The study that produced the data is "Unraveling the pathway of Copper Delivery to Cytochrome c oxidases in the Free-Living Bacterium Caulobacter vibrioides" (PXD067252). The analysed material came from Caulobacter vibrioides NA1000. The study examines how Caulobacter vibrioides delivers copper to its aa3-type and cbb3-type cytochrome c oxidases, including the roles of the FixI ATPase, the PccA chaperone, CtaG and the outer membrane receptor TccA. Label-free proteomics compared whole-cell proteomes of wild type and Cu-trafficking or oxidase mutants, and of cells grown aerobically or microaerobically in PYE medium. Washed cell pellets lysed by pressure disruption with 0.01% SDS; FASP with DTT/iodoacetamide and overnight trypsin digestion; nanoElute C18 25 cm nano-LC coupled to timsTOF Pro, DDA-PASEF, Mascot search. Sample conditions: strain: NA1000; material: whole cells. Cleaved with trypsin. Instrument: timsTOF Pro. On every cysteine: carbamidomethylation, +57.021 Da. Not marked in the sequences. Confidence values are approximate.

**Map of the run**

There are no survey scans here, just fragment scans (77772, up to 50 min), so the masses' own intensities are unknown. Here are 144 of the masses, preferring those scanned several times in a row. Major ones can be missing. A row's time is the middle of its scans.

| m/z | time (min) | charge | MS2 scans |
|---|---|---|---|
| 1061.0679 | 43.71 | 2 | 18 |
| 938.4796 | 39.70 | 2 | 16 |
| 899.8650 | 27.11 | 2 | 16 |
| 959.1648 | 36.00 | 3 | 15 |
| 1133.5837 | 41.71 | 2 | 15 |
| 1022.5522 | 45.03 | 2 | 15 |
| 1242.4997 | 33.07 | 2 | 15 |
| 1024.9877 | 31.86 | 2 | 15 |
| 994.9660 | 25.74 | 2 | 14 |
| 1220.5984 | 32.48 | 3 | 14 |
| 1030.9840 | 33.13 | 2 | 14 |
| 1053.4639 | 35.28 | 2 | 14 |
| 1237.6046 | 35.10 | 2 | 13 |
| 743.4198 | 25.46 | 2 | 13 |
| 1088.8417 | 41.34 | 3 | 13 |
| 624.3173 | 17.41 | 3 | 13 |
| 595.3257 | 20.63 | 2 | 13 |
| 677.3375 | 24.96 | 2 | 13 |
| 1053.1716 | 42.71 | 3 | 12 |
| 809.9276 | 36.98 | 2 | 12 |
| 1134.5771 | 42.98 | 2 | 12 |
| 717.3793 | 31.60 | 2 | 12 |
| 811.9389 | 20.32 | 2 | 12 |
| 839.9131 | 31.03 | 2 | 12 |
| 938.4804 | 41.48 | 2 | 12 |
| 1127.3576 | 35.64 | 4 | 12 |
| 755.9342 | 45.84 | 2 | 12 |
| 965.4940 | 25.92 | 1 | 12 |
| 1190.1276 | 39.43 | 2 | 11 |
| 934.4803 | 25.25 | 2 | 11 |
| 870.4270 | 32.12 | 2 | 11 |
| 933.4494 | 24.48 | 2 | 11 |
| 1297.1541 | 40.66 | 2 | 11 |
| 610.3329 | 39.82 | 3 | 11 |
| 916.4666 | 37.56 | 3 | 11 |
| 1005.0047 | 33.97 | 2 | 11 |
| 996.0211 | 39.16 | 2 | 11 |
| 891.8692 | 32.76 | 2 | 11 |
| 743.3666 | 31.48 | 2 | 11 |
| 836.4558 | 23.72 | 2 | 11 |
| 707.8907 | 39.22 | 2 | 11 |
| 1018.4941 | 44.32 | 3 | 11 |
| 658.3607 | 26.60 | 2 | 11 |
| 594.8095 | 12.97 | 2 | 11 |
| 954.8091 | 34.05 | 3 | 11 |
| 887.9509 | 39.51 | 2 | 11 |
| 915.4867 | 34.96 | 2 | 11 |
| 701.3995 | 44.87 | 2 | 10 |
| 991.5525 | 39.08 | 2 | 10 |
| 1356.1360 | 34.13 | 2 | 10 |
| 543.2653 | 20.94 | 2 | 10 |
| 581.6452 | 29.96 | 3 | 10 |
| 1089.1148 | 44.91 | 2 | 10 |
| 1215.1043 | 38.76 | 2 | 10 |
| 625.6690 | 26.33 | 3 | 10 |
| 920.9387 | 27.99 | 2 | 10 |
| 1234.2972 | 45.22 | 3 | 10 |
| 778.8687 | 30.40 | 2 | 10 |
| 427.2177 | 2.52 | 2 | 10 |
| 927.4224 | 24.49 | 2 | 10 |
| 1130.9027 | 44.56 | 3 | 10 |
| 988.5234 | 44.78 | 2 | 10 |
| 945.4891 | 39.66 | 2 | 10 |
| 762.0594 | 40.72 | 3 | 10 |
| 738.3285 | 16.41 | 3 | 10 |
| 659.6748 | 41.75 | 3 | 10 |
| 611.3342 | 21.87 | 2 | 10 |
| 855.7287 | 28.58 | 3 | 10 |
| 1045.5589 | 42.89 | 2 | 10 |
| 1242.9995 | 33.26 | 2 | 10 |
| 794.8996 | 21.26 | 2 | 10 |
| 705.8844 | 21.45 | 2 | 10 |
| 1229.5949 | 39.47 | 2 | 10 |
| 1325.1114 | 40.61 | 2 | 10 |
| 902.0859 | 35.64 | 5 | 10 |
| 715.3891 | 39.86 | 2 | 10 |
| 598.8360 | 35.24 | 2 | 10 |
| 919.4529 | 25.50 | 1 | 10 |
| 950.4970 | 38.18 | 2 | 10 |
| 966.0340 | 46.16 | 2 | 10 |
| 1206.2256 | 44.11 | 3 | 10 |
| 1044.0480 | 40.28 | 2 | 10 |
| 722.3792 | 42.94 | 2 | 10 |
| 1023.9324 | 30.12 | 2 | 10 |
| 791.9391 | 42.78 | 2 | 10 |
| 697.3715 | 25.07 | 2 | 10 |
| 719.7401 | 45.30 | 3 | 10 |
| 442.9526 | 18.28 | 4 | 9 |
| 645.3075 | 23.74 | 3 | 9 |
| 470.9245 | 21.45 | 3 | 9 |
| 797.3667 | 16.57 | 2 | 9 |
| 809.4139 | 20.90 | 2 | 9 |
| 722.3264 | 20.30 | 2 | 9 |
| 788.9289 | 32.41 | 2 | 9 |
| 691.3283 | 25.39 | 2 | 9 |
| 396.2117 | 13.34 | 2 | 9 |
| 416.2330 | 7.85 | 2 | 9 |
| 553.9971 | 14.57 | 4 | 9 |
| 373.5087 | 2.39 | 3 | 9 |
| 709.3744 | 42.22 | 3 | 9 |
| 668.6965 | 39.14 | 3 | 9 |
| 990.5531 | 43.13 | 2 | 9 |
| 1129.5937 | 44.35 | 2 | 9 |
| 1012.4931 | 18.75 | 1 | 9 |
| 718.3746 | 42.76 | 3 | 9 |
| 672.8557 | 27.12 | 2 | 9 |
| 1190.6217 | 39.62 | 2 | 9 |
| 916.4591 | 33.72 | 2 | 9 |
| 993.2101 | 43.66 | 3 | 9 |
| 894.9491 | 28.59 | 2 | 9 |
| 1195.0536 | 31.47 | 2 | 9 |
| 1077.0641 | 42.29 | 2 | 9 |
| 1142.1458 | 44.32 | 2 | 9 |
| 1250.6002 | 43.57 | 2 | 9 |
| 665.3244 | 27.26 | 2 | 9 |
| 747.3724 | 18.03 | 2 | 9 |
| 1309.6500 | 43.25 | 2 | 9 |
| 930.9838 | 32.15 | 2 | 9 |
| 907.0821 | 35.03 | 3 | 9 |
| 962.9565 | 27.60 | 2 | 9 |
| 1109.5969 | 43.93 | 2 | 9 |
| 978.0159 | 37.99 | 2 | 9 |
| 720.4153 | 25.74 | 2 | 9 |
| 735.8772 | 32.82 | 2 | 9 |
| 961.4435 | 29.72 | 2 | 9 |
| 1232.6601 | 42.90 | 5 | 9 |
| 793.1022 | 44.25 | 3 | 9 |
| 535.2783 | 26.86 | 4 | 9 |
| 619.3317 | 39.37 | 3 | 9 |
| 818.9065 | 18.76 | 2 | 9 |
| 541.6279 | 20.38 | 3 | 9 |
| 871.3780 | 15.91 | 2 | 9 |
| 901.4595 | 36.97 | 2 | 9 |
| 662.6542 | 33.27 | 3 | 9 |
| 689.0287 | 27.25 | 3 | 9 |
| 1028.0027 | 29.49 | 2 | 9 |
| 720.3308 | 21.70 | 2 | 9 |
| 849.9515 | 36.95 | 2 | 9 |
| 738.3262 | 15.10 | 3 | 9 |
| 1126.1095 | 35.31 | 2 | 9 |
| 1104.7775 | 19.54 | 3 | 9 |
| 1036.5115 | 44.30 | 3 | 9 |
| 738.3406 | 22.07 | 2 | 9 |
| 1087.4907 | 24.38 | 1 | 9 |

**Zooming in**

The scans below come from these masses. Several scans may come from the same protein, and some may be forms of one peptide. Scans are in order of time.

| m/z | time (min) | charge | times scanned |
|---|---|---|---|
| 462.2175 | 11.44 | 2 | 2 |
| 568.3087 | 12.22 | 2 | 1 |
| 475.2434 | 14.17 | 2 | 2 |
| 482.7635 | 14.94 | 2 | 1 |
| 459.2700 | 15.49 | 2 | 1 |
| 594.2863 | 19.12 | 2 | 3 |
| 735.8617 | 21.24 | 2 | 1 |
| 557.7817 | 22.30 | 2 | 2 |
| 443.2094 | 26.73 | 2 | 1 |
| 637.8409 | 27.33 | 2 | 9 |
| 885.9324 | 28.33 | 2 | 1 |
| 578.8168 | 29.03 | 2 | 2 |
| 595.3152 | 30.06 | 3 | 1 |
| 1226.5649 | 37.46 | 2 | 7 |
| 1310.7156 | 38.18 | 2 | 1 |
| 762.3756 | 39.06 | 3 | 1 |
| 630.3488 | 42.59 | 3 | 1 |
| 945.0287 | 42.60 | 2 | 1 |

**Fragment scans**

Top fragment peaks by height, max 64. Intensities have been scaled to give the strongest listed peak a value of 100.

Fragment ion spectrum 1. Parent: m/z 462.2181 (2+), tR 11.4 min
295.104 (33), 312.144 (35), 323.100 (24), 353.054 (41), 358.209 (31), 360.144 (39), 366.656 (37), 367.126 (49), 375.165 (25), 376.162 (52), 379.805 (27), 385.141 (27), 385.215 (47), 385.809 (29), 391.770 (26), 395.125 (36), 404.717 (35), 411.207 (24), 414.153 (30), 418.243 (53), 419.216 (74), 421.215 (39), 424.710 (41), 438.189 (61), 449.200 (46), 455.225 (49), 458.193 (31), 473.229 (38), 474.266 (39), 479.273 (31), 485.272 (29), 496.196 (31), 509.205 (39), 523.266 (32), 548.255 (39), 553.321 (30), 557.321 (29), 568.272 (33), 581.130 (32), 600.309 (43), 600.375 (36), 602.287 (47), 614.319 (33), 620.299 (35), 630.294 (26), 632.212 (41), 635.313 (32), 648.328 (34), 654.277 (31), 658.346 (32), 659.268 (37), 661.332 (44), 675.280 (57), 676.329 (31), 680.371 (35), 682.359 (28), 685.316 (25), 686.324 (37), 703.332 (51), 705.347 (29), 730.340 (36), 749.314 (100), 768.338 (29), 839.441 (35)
Best candidate: unidentified

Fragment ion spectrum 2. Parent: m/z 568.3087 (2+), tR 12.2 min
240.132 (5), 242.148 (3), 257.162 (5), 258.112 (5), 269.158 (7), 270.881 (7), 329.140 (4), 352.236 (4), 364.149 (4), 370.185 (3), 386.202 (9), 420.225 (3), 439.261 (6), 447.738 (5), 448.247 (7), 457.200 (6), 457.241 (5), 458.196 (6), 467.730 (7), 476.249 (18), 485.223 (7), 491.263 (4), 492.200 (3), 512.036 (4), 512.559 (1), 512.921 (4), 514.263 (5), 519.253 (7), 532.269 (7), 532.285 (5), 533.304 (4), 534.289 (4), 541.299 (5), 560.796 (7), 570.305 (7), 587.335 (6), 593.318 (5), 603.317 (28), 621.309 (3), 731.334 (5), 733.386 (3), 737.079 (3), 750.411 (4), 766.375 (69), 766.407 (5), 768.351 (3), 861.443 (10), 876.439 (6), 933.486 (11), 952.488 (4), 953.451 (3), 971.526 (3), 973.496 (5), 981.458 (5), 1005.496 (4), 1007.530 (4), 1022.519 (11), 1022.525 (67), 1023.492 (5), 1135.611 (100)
Best candidate: IAGKYAEQQK
Posterior probability: 99%
Could also be: -
Source protein: Ribosome-recycling factor (frr, B8GWS0)
Peak annotations: b3 = 242.15 | y2-18 = 257.16 | b4-18 = 352.24 | internal YAE = 364.15 | y3-17 = 386.20 | internal AGKY = 420.23 | y7^2+ = 447.74 | internal AEQQ = 457.20 | y8-17^2+ = 467.73 | y8^2+ = 476.25 | y4-18 = 514.26 | y4 = 532.27 | b5 = 533.30 | y5 = 603.32 | b7 = 733.39 | y6 = 766.38 | b8 = 861.44 | y8-18 = 933.49 | y9-17 = 1005.50 | y9 = 1022.53 | precursor = 1135.61

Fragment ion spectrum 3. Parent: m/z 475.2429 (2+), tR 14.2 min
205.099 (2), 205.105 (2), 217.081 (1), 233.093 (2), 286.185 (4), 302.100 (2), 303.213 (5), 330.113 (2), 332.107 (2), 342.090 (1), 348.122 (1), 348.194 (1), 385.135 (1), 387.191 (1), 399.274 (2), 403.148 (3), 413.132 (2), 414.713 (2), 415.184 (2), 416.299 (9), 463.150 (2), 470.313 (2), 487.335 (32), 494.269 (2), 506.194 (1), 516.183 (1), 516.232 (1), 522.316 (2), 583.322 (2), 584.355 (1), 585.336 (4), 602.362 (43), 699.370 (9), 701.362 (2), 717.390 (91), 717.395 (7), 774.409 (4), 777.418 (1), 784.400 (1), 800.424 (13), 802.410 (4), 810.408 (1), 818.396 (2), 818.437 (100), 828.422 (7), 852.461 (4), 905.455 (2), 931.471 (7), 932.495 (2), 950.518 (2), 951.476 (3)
Best candidate: MTDDAIKR
Posterior probability: 99%
Could also be: -
Source protein: Ribosome-recycling factor (frr, B8GWS0)
Peak annotations: a2 = 205.10 | internal TD = 217.08 | b2 = 233.09 | y2-17 = 286.19 | internal DDA = 302.10 | y2 = 303.21 | b3-18 = 330.11 | internal TDD = 332.11 | b3 = 348.12 | y3-17 = 399.27 | internal TDDA = 403.15 | internal DDAI = 415.18 | y3 = 416.30 | b4 = 463.15 | y4-17 = 470.31 | y4 = 487.34 | y5-18 = 584.36 | y5-17 = 585.34 | y5 = 602.36 | y6 = 717.39 | y7-18 = 800.42 | y7 = 818.44

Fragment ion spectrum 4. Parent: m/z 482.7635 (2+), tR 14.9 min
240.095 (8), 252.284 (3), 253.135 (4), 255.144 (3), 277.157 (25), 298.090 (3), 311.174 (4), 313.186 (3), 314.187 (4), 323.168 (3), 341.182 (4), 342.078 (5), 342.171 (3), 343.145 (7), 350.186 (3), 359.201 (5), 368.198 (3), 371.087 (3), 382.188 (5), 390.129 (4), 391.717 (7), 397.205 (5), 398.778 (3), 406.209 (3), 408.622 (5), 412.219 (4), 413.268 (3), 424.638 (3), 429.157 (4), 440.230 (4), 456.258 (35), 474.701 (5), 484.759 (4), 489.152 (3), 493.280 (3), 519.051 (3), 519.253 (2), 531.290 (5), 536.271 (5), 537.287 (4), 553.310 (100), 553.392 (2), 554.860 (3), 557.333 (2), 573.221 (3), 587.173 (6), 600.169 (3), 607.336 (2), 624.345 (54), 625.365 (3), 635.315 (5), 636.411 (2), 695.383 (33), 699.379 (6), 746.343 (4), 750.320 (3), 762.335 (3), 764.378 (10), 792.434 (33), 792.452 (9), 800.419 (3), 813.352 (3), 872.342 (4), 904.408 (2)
Best candidate: ATPAAPPPSR
Posterior probability: 99%
Could also be: -
Source protein: Polar localization protein TipN (tipN, A0A0H3C899)
Peak annotations: y5^2+ = 277.16 | a4 = 313.19 | b4-18 = 323.17 | b4 = 341.18 | y3-17 = 342.17 | y3 = 359.20 | b5 = 412.22 | y4 = 456.26 | internal PAAPPP = 531.29 | y5 = 553.31 | y6 = 624.35 | y7 = 695.38 | y8 = 792.43

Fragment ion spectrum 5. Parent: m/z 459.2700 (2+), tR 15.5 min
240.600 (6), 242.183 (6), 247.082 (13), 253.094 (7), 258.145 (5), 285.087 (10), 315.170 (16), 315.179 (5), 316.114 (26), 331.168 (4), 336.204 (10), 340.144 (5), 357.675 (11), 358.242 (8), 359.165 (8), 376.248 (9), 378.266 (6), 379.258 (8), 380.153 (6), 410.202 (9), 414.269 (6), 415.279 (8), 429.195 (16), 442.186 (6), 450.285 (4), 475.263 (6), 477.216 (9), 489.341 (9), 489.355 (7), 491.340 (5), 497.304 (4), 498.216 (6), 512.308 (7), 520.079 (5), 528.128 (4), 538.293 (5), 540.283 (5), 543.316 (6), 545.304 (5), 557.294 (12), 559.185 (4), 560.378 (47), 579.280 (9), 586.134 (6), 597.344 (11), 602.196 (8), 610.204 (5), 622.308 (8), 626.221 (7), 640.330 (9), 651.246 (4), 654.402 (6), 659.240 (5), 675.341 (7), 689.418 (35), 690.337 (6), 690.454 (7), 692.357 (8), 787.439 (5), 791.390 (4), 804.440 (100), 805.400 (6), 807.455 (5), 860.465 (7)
Best candidate: IDEALKTK
Posterior probability: 99%
Could also be: -
Source protein: Ribosome-recycling factor (frr, B8GWS0)
Peak annotations: internal DEA = 316.11 | y6-18^2+ = 336.20 | b3-18 = 340.14 | y3-18 = 358.24 | y3 = 376.25 | internal ALKT = 414.27 | b4 = 429.20 | y4 = 489.34 | y5 = 560.38 | y6 = 689.42 | y7 = 804.44

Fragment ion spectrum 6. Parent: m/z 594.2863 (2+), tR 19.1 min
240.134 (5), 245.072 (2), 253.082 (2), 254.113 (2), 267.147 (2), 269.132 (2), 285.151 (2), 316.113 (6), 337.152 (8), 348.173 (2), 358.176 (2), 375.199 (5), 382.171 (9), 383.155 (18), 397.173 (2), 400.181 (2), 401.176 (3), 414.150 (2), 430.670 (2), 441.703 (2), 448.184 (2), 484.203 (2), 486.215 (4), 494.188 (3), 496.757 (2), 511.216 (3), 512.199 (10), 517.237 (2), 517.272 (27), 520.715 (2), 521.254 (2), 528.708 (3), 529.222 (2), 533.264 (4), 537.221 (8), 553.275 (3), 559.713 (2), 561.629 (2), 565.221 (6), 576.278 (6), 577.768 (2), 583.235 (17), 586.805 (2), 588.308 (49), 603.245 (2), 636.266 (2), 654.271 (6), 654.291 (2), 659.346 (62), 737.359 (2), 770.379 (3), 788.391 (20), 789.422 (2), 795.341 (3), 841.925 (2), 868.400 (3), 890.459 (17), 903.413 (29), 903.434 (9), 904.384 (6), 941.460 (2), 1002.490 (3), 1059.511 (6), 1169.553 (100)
Best candidate: QGVDEAAAAAER
Posterior probability: 99%
Could also be: -
Source protein: Polar localization protein TipN (tipN, A0A0H3C899)
Peak annotations: b3-18 = 267.15 | b3 = 285.15 | internal DEA = 316.11 | y3-17 = 358.18 | y3 = 375.20 | b4-18 = 382.17 | b4-17 = 383.16 | b4 = 400.18 | b5-18 = 511.22 | b5-17 = 512.20 | y5 = 517.27 | y11-18^2+ = 521.25 | b5 = 529.22 | b6-17 = 583.24 | y6 = 588.31 | b7-17 = 654.27 | y7 = 659.35 | y8-18 = 770.38 | y8 = 788.39 | y9 = 903.41 | y10 = 1002.49 | y11 = 1059.51

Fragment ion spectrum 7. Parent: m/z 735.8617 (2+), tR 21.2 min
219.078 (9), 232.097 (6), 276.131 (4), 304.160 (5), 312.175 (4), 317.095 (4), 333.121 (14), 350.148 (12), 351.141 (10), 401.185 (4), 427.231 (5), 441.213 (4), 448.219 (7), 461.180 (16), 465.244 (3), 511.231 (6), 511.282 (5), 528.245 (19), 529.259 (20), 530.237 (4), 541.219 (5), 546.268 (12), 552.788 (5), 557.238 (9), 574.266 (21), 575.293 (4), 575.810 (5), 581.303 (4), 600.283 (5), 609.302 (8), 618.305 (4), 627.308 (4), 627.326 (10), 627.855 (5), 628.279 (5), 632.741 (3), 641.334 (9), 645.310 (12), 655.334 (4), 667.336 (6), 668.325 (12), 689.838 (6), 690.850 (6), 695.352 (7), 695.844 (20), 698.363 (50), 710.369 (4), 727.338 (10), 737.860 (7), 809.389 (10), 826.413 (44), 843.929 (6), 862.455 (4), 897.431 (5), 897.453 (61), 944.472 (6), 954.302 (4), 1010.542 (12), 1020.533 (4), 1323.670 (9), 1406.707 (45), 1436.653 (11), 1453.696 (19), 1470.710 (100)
Best candidate: M(ox)ANQLAQGLSHER
Posterior probability: 99%
Could also be: -
Source protein: Polar localization protein TipN (tipN, A0A0H3C899)
Peak annotations: b2 = 219.08 | y2 = 304.16 | b3 = 333.12 | internal ANQL = 427.23 | y3 = 441.21 | b4 = 461.18 | y4-17 = 511.23 | y4 = 528.25 | a5 = 546.27 | b5-17 = 557.24 | b5 = 574.27 | b6-64 = 581.30 | y11-17^2+ = 618.31 | b6-17 = 628.28 | y5 = 641.33 | b6 = 645.31 | y6 = 698.36 | precursor-17^2+ = 727.34 | y7-17 = 809.39 | y7 = 826.41 | y8 = 897.45 | y9 = 1010.54 | y12 = 1323.67 | precursor = 1470.71

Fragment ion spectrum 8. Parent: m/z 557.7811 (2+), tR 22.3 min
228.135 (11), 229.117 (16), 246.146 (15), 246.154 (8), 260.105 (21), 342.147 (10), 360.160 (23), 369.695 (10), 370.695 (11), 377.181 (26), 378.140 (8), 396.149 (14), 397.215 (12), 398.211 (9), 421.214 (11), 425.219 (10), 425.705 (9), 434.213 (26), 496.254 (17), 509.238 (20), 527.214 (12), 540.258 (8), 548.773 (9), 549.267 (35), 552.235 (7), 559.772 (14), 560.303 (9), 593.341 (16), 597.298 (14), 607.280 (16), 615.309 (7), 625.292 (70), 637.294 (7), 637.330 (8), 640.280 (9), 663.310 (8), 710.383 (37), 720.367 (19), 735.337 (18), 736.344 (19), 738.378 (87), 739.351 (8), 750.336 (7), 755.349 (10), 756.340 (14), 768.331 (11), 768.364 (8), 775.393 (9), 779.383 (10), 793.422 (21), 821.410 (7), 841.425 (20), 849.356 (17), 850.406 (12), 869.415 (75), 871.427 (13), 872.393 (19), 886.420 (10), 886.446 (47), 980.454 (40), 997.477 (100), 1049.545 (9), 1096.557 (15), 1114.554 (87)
Best candidate: TKEHEIMQV
Posterior probability: 99%
Could also be: -
Source protein: Ribosome-recycling factor (frr, B8GWS0)
Peak annotations: y2-18 = 228.14 | y2-17 = 229.12 | y2 = 246.15 | internal MQ = 260.11 | y3-17 = 360.16 | b6^2+ = 369.70 | y3 = 377.18 | internal EHE-18 = 378.14 | internal EHE = 396.15 | y7-18^2+ = 434.21 | b4 = 496.25 | internal EHEI = 509.24 | precursor-18^2+ = 548.77 | precursor-17^2+ = 549.27 | a5 = 597.30 | b5-18 = 607.28 | b5 = 625.29 | a6 = 710.38 | b6-18 = 720.37 | b6 = 738.38 | y6-17 = 739.35 | a7 = 841.43 | b7 = 869.42 | b8-17 = 980.45 | b8 = 997.48 | precursor = 1114.55

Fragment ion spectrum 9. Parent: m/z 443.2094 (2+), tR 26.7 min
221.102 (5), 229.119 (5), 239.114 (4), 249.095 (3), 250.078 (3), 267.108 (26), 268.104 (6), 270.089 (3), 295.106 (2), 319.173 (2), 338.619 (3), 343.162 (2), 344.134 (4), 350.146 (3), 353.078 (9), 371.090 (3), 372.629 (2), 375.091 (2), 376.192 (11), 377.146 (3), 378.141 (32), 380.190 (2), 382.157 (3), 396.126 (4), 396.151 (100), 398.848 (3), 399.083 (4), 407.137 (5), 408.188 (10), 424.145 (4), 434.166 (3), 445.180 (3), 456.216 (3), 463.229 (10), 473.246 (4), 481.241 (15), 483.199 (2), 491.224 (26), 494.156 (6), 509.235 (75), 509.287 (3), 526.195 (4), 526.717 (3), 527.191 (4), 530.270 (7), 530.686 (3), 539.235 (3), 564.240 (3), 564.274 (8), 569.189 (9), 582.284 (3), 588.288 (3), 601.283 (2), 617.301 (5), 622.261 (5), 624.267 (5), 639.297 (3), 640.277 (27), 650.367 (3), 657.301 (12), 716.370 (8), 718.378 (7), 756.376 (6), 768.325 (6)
Compared with scan 8, this peptide measures about 229.14 Da lighter. Shifted by that mass: that scan's b4 to 267.11 (b2 here), b5 to 396.15 (b3 here), b6 to 509.24 (b4 here), b7 to 640.28 (b5 here), b8 to 768.33 (b6 here).
Best candidate: EHEIMQV
Posterior probability: 99%
Could also be: -
Source protein: Ribosome-recycling factor (frr, B8GWS0)
Peak annotations: y2-17 = 229.12 | a2 = 239.11 | b2-18 = 249.10 | b2 = 267.11 | b3-18 = 378.14 | internal HEI = 380.19 | b3 = 396.15 | y4-17 = 473.25 | a4 = 481.24 | b4-18 = 491.22 | b4 = 509.24 | b5-18 = 622.26 | b5 = 640.28 | y6 = 756.38 | b6 = 768.33

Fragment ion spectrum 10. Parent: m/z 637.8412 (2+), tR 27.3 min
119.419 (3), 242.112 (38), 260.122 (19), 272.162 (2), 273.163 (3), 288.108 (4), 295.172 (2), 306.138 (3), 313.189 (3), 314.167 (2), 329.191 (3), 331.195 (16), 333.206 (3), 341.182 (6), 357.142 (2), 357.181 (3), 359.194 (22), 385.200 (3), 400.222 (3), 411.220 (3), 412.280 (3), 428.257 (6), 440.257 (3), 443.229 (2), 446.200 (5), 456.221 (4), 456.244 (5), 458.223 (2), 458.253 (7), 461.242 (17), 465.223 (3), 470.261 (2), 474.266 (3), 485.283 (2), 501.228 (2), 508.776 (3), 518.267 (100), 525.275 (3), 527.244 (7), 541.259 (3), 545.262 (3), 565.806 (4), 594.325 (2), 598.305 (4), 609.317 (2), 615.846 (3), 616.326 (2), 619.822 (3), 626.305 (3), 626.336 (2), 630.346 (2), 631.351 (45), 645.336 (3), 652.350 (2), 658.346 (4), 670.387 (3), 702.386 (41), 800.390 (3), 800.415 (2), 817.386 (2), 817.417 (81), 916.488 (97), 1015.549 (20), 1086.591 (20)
Best candidate: STAVVDAIGSQAR
Posterior probability: 99%
Could also be: -
Source protein: Polar localization protein TipN (tipN, A0A0H3C899)
Peak annotations: b3-18 = 242.11 | b3 = 260.12 | internal TAV = 272.16 | a4 = 331.20 | b4-18 = 341.18 | y3-17 = 357.18 | b4 = 359.19 | b5-18 = 440.26 | y4-18 = 443.23 | b5 = 458.25 | y4 = 461.24 | y5 = 518.27 | y12^2+ = 594.33 | b7-18 = 626.31 | y6 = 631.35 | y7 = 702.39 | y8-17 = 800.39 | y8 = 817.42 | y9 = 916.49 | y10 = 1015.55 | y11 = 1086.59

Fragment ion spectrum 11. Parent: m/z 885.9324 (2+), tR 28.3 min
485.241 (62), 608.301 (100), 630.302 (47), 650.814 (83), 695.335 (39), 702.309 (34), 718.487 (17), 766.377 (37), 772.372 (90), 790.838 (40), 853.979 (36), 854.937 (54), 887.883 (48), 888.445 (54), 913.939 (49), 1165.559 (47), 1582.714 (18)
Best candidate: DIIEHSAQM(ox)VEQAGAR
Posterior probability: 90%
Could also be: -
Source protein: Polar localization protein TipN (tipN, A0A0H3C899)
Peak annotations: y5-17 = 485.24 | b5 = 608.30 | y12^2+ = 650.81 | b6 = 695.34 | b7 = 766.38

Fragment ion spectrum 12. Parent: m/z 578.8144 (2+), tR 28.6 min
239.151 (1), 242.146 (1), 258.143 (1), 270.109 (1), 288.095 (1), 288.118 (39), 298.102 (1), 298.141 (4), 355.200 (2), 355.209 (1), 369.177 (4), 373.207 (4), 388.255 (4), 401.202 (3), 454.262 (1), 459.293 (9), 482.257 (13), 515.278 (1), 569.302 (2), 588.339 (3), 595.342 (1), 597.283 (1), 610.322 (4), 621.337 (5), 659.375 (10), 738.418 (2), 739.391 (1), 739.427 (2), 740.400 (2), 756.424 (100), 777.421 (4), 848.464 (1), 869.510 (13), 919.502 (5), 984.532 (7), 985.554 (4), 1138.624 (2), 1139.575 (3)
Best candidate: TADLPAEALQK
Posterior probability: 99%
Could also be: -
Source protein: Polar localization protein TipN (tipN, A0A0H3C899)
Peak annotations: y2-17 = 258.14 | b3-18 = 270.11 | b3 = 288.12 | internal PAE = 298.14 | internal PAEA = 369.18 | a4 = 373.21 | y3 = 388.26 | b4 = 401.20 | y4 = 459.29 | b6 = 569.30 | y5 = 588.34 | internal PAEALQ = 610.32 | y6 = 659.38 | y7-18 = 738.42 | y7-17 = 739.39 | y7 = 756.42 | y8 = 869.51 | y9 = 984.53

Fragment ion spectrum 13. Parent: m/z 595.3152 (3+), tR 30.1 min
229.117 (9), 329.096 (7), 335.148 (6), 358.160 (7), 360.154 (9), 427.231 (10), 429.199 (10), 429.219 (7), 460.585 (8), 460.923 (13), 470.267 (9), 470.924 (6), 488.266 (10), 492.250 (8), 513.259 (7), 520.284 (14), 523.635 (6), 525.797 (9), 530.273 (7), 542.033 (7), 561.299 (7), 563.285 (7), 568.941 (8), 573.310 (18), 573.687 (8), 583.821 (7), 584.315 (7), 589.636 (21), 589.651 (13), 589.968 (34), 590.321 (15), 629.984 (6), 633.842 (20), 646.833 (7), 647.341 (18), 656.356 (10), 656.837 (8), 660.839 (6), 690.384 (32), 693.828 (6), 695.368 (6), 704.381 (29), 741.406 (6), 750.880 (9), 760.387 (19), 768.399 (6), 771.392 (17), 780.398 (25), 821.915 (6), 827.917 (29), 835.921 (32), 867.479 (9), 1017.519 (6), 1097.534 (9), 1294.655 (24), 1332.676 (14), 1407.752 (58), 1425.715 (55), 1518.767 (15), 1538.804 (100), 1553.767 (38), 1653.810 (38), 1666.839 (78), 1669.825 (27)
Against scan 8, this peptide measures about 669.38 Da heavier. Moved by the same mass, divided by the ion's charge: scan 8's b5 to 1294.66 (b11 here), b6 to 1407.75 (b12 here), b6^2+ to 704.38 (b12^2+ here), b7 to 1538.80 (b13 here), b8 to 1666.84 (b14 here).
Best candidate: IDEALKTKEHEIMQV
Posterior probability: 99%
Could also be: -
Source protein: Ribosome-recycling factor (frr, B8GWS0)
Peak annotations: b2 = 229.12 | b3 = 358.16 | y3-17 = 360.15 | b4 = 429.20 | precursor-17^3+ = 589.64 | precursor-17^3+ isotope = 589.97 | b12-18^2+ = 695.37 | b12^2+ = 704.38 | y14^2+ = 835.92 | y9-17 = 1097.53 | b11 = 1294.66 | b12 = 1407.75 | b13 = 1538.80 | y14-17 = 1653.81 | b14 = 1666.84

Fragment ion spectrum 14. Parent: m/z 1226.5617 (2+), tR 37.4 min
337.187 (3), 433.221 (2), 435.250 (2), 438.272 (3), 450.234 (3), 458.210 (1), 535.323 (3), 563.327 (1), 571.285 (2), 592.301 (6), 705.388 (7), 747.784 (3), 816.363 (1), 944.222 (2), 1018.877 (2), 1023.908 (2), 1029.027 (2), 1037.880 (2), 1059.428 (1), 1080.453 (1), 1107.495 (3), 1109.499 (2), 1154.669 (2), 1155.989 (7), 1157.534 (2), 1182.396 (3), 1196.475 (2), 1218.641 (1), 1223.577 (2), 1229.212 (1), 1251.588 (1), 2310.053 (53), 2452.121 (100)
Best candidate: AAPPPSALPTVEFDDEDEPPSDR
Posterior probability: 90%
Could also be: -
Source protein: Polar localization protein TipN (tipN, A0A0H3C899)
Peak annotations: b4 = 337.19 | internal PPPSA = 450.23 | y5 = 571.29 | b7 = 592.30 | b8 = 705.39 | y9 = 1059.43 | y21 = 2310.05 | precursor = 2452.12

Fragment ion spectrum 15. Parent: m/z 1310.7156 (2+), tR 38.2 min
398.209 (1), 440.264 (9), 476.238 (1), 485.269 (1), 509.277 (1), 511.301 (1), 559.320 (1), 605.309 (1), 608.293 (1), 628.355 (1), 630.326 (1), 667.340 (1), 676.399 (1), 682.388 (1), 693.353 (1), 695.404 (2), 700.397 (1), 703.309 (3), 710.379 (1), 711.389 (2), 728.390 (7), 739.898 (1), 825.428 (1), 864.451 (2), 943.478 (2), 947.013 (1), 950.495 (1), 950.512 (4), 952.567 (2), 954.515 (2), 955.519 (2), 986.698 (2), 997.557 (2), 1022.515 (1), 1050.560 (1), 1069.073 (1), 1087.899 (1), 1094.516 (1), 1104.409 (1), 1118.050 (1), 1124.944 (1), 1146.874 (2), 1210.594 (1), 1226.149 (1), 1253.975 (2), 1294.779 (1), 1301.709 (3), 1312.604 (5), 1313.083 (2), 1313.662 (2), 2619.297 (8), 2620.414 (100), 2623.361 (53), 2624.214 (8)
Best candidate: VANSLAATPQPPAPILEPSAPSAPPAR
Posterior probability: 90%
Could also be: -
Source protein: Polar localization protein TipN (tipN, A0A0H3C899)
Peak annotations: y4 = 440.26 | b5 = 485.27 | y5 = 511.30 | a8 = 700.40 | b8-18 = 710.38 | b8 = 728.39 | y19^2+ = 947.01 | y10 = 950.51 | y20^2+ = 997.56 | b11 = 1050.56 | precursor-18^2+ = 1301.71 | precursor = 2620.41

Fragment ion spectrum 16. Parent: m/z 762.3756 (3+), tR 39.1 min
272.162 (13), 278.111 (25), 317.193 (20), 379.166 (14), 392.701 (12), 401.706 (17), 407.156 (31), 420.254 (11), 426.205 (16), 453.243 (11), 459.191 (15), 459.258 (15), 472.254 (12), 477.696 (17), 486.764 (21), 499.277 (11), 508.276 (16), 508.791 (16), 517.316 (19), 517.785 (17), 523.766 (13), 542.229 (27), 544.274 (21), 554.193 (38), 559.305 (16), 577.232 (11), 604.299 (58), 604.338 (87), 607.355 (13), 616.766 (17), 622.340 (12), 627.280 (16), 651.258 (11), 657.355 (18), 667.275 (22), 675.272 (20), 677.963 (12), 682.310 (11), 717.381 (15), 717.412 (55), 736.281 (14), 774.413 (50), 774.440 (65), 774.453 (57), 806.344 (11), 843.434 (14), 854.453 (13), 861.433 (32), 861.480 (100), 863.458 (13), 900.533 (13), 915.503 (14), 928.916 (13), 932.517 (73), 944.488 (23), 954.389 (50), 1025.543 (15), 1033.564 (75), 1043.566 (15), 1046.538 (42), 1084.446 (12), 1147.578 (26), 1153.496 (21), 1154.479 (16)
Best candidate: NYEM(ox)LSEAAGAVTASGISTVAAR
Posterior probability: 99%
Could also be: -
Source protein: Polar localization protein TipN (tipN, A0A0H3C899)
Peak annotations: internal AVT = 272.16 | b2 = 278.11 | y3 = 317.19 | a3 = 379.17 | b3 = 407.16 | y11-18^2+ = 508.28 | y5 = 517.32 | b4 = 554.19 | y6 = 604.34 | y14-17^2+ = 622.34 | y15-18^2+ = 657.36 | b5 = 667.28 | y8 = 774.45 | y9 = 861.48 | y10-17 = 915.50 | y10 = 932.52 | b8 = 954.39 | y11 = 1033.56 | b11 = 1153.50

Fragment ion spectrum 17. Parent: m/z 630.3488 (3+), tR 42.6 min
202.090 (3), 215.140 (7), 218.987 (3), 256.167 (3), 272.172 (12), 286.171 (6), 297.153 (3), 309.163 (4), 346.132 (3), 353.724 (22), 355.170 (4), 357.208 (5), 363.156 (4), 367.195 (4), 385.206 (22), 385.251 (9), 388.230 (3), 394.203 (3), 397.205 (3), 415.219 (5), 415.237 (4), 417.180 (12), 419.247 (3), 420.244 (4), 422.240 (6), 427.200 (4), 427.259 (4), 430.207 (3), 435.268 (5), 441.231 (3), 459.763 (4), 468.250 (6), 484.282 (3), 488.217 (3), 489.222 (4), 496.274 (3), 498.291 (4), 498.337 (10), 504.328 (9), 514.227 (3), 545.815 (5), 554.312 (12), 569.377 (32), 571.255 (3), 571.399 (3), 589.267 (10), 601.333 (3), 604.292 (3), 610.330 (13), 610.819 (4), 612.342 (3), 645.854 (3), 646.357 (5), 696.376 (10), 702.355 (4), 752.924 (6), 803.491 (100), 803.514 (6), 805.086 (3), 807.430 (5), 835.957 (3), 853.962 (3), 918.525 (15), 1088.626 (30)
Best candidate: LAAEITAMGIDPHALLPR
Posterior probability: 99%
Could also be: -
Source protein: Polar localization protein TipN (tipN, A0A0H3C899)
Peak annotations: internal IT = 215.14 | b3 = 256.17 | y2 = 272.17 | y6^2+ = 353.72 | b4-18 = 367.20 | b4 = 385.21 | y3 = 385.25 | internal AEIT = 415.22 | internal MGID = 417.18 | y8^2+ = 459.76 | b5 = 498.29 | y4 = 498.34 | y5 = 569.38 | y11-18^2+ = 601.33 | y11^2+ = 610.33 | y12^2+ = 645.85 | y13^2+ = 696.38 | y14^2+ = 752.92 | y7 = 803.49 | y8 = 918.53 | y10 = 1088.63

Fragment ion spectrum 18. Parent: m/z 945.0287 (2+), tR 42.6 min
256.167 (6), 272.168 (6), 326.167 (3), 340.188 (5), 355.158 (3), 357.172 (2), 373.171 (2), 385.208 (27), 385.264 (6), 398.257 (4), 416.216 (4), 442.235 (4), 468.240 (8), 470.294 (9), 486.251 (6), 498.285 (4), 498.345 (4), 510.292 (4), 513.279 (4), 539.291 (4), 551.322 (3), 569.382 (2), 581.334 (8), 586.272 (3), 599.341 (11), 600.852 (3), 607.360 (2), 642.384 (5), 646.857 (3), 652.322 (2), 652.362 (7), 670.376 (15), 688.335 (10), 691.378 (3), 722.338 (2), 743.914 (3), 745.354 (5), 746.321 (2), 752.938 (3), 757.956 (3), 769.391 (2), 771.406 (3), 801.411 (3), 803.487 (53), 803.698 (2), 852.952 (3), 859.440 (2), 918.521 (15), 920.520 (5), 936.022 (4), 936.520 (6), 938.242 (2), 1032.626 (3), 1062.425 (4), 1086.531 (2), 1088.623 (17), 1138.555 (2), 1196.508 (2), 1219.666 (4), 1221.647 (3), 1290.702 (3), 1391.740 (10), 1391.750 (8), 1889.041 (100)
Same neutral mass as scan 17, at another charge and at about the same time. The peaks in common include that scan's b4, b5, y2, y4, y5, y7, y8 and y10.
Best candidate: LAAEITAMGIDPHALLPR
Posterior probability: 90%
Could also be: -
Source protein: Polar localization protein TipN (tipN, A0A0H3C899)
Peak annotations: b3 = 256.17 | y2 = 272.17 | b4 = 385.21 | a5 = 470.29 | b5 = 498.29 | y4 = 498.35 | y5 = 569.38 | b6-18 = 581.33 | b6 = 599.34 | a7 = 642.38 | b7-18 = 652.36 | b7 = 670.38 | y14-18^2+ = 743.91 | b8 = 801.41 | y7 = 803.49 | y16^2+ = 852.95 | y8 = 918.52 | precursor-18^2+ = 936.02 | precursor-17^2+ = 936.52 | b11 = 1086.53 | y10 = 1088.62 | y11 = 1219.67 | y12 = 1290.70 | y13 = 1391.75 | precursor = 1889.04

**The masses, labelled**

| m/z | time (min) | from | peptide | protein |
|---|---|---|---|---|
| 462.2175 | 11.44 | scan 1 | unlabelled | - |
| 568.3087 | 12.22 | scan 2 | IAGKYAEQQK | frr |
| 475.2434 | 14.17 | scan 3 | MTDDAIKR | frr |
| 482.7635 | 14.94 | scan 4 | ATPAAPPPSR | tipN |
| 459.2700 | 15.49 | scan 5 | IDEALKTK | frr |
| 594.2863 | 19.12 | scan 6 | QGVDEAAAAAER | tipN |
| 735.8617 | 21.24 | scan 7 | M(ox)ANQLAQGLSHER | tipN |
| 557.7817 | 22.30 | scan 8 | TKEHEIMQV | frr |
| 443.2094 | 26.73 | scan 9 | EHEIMQV | frr |
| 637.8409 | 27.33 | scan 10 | STAVVDAIGSQAR | tipN |
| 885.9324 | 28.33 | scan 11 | DIIEHSAQM(ox)VEQAGAR | tipN |
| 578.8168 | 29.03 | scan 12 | TADLPAEALQK | tipN |
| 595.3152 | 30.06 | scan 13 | IDEALKTKEHEIMQV | frr |
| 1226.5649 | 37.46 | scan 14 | AAPPPSALPTVEFDDEDEPPSDR | tipN |
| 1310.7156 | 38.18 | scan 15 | VANSLAATPQPPAPILEPSAPSAPPAR | tipN |
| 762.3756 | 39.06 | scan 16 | NYEM(ox)LSEAAGAVTASGISTVAAR | tipN |
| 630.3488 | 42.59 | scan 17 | LAAEITAMGIDPHALLPR | tipN |
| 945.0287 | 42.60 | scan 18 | LAAEITAMGIDPHALLPR | tipN |

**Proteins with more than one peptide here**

- Scans 2, 3, 5, 8, 9 and 13: 6 peptides of Ribosome-recycling factor (frr, B8GWS0). These scans cover residues 119-128 and 166-188 of its 188 residues.
- Scans 4, 6, 7, 10, 11, 12, 14, 15, 16, 17 and 18: 10 peptides of Polar localization protein TipN (tipN, A0A0H3C899). These scans cover residues 86-112, 244-255, 284-296, 310-322, 556-571, 601-611, 651-683, 686-708 and 771-788 of its 882 residues.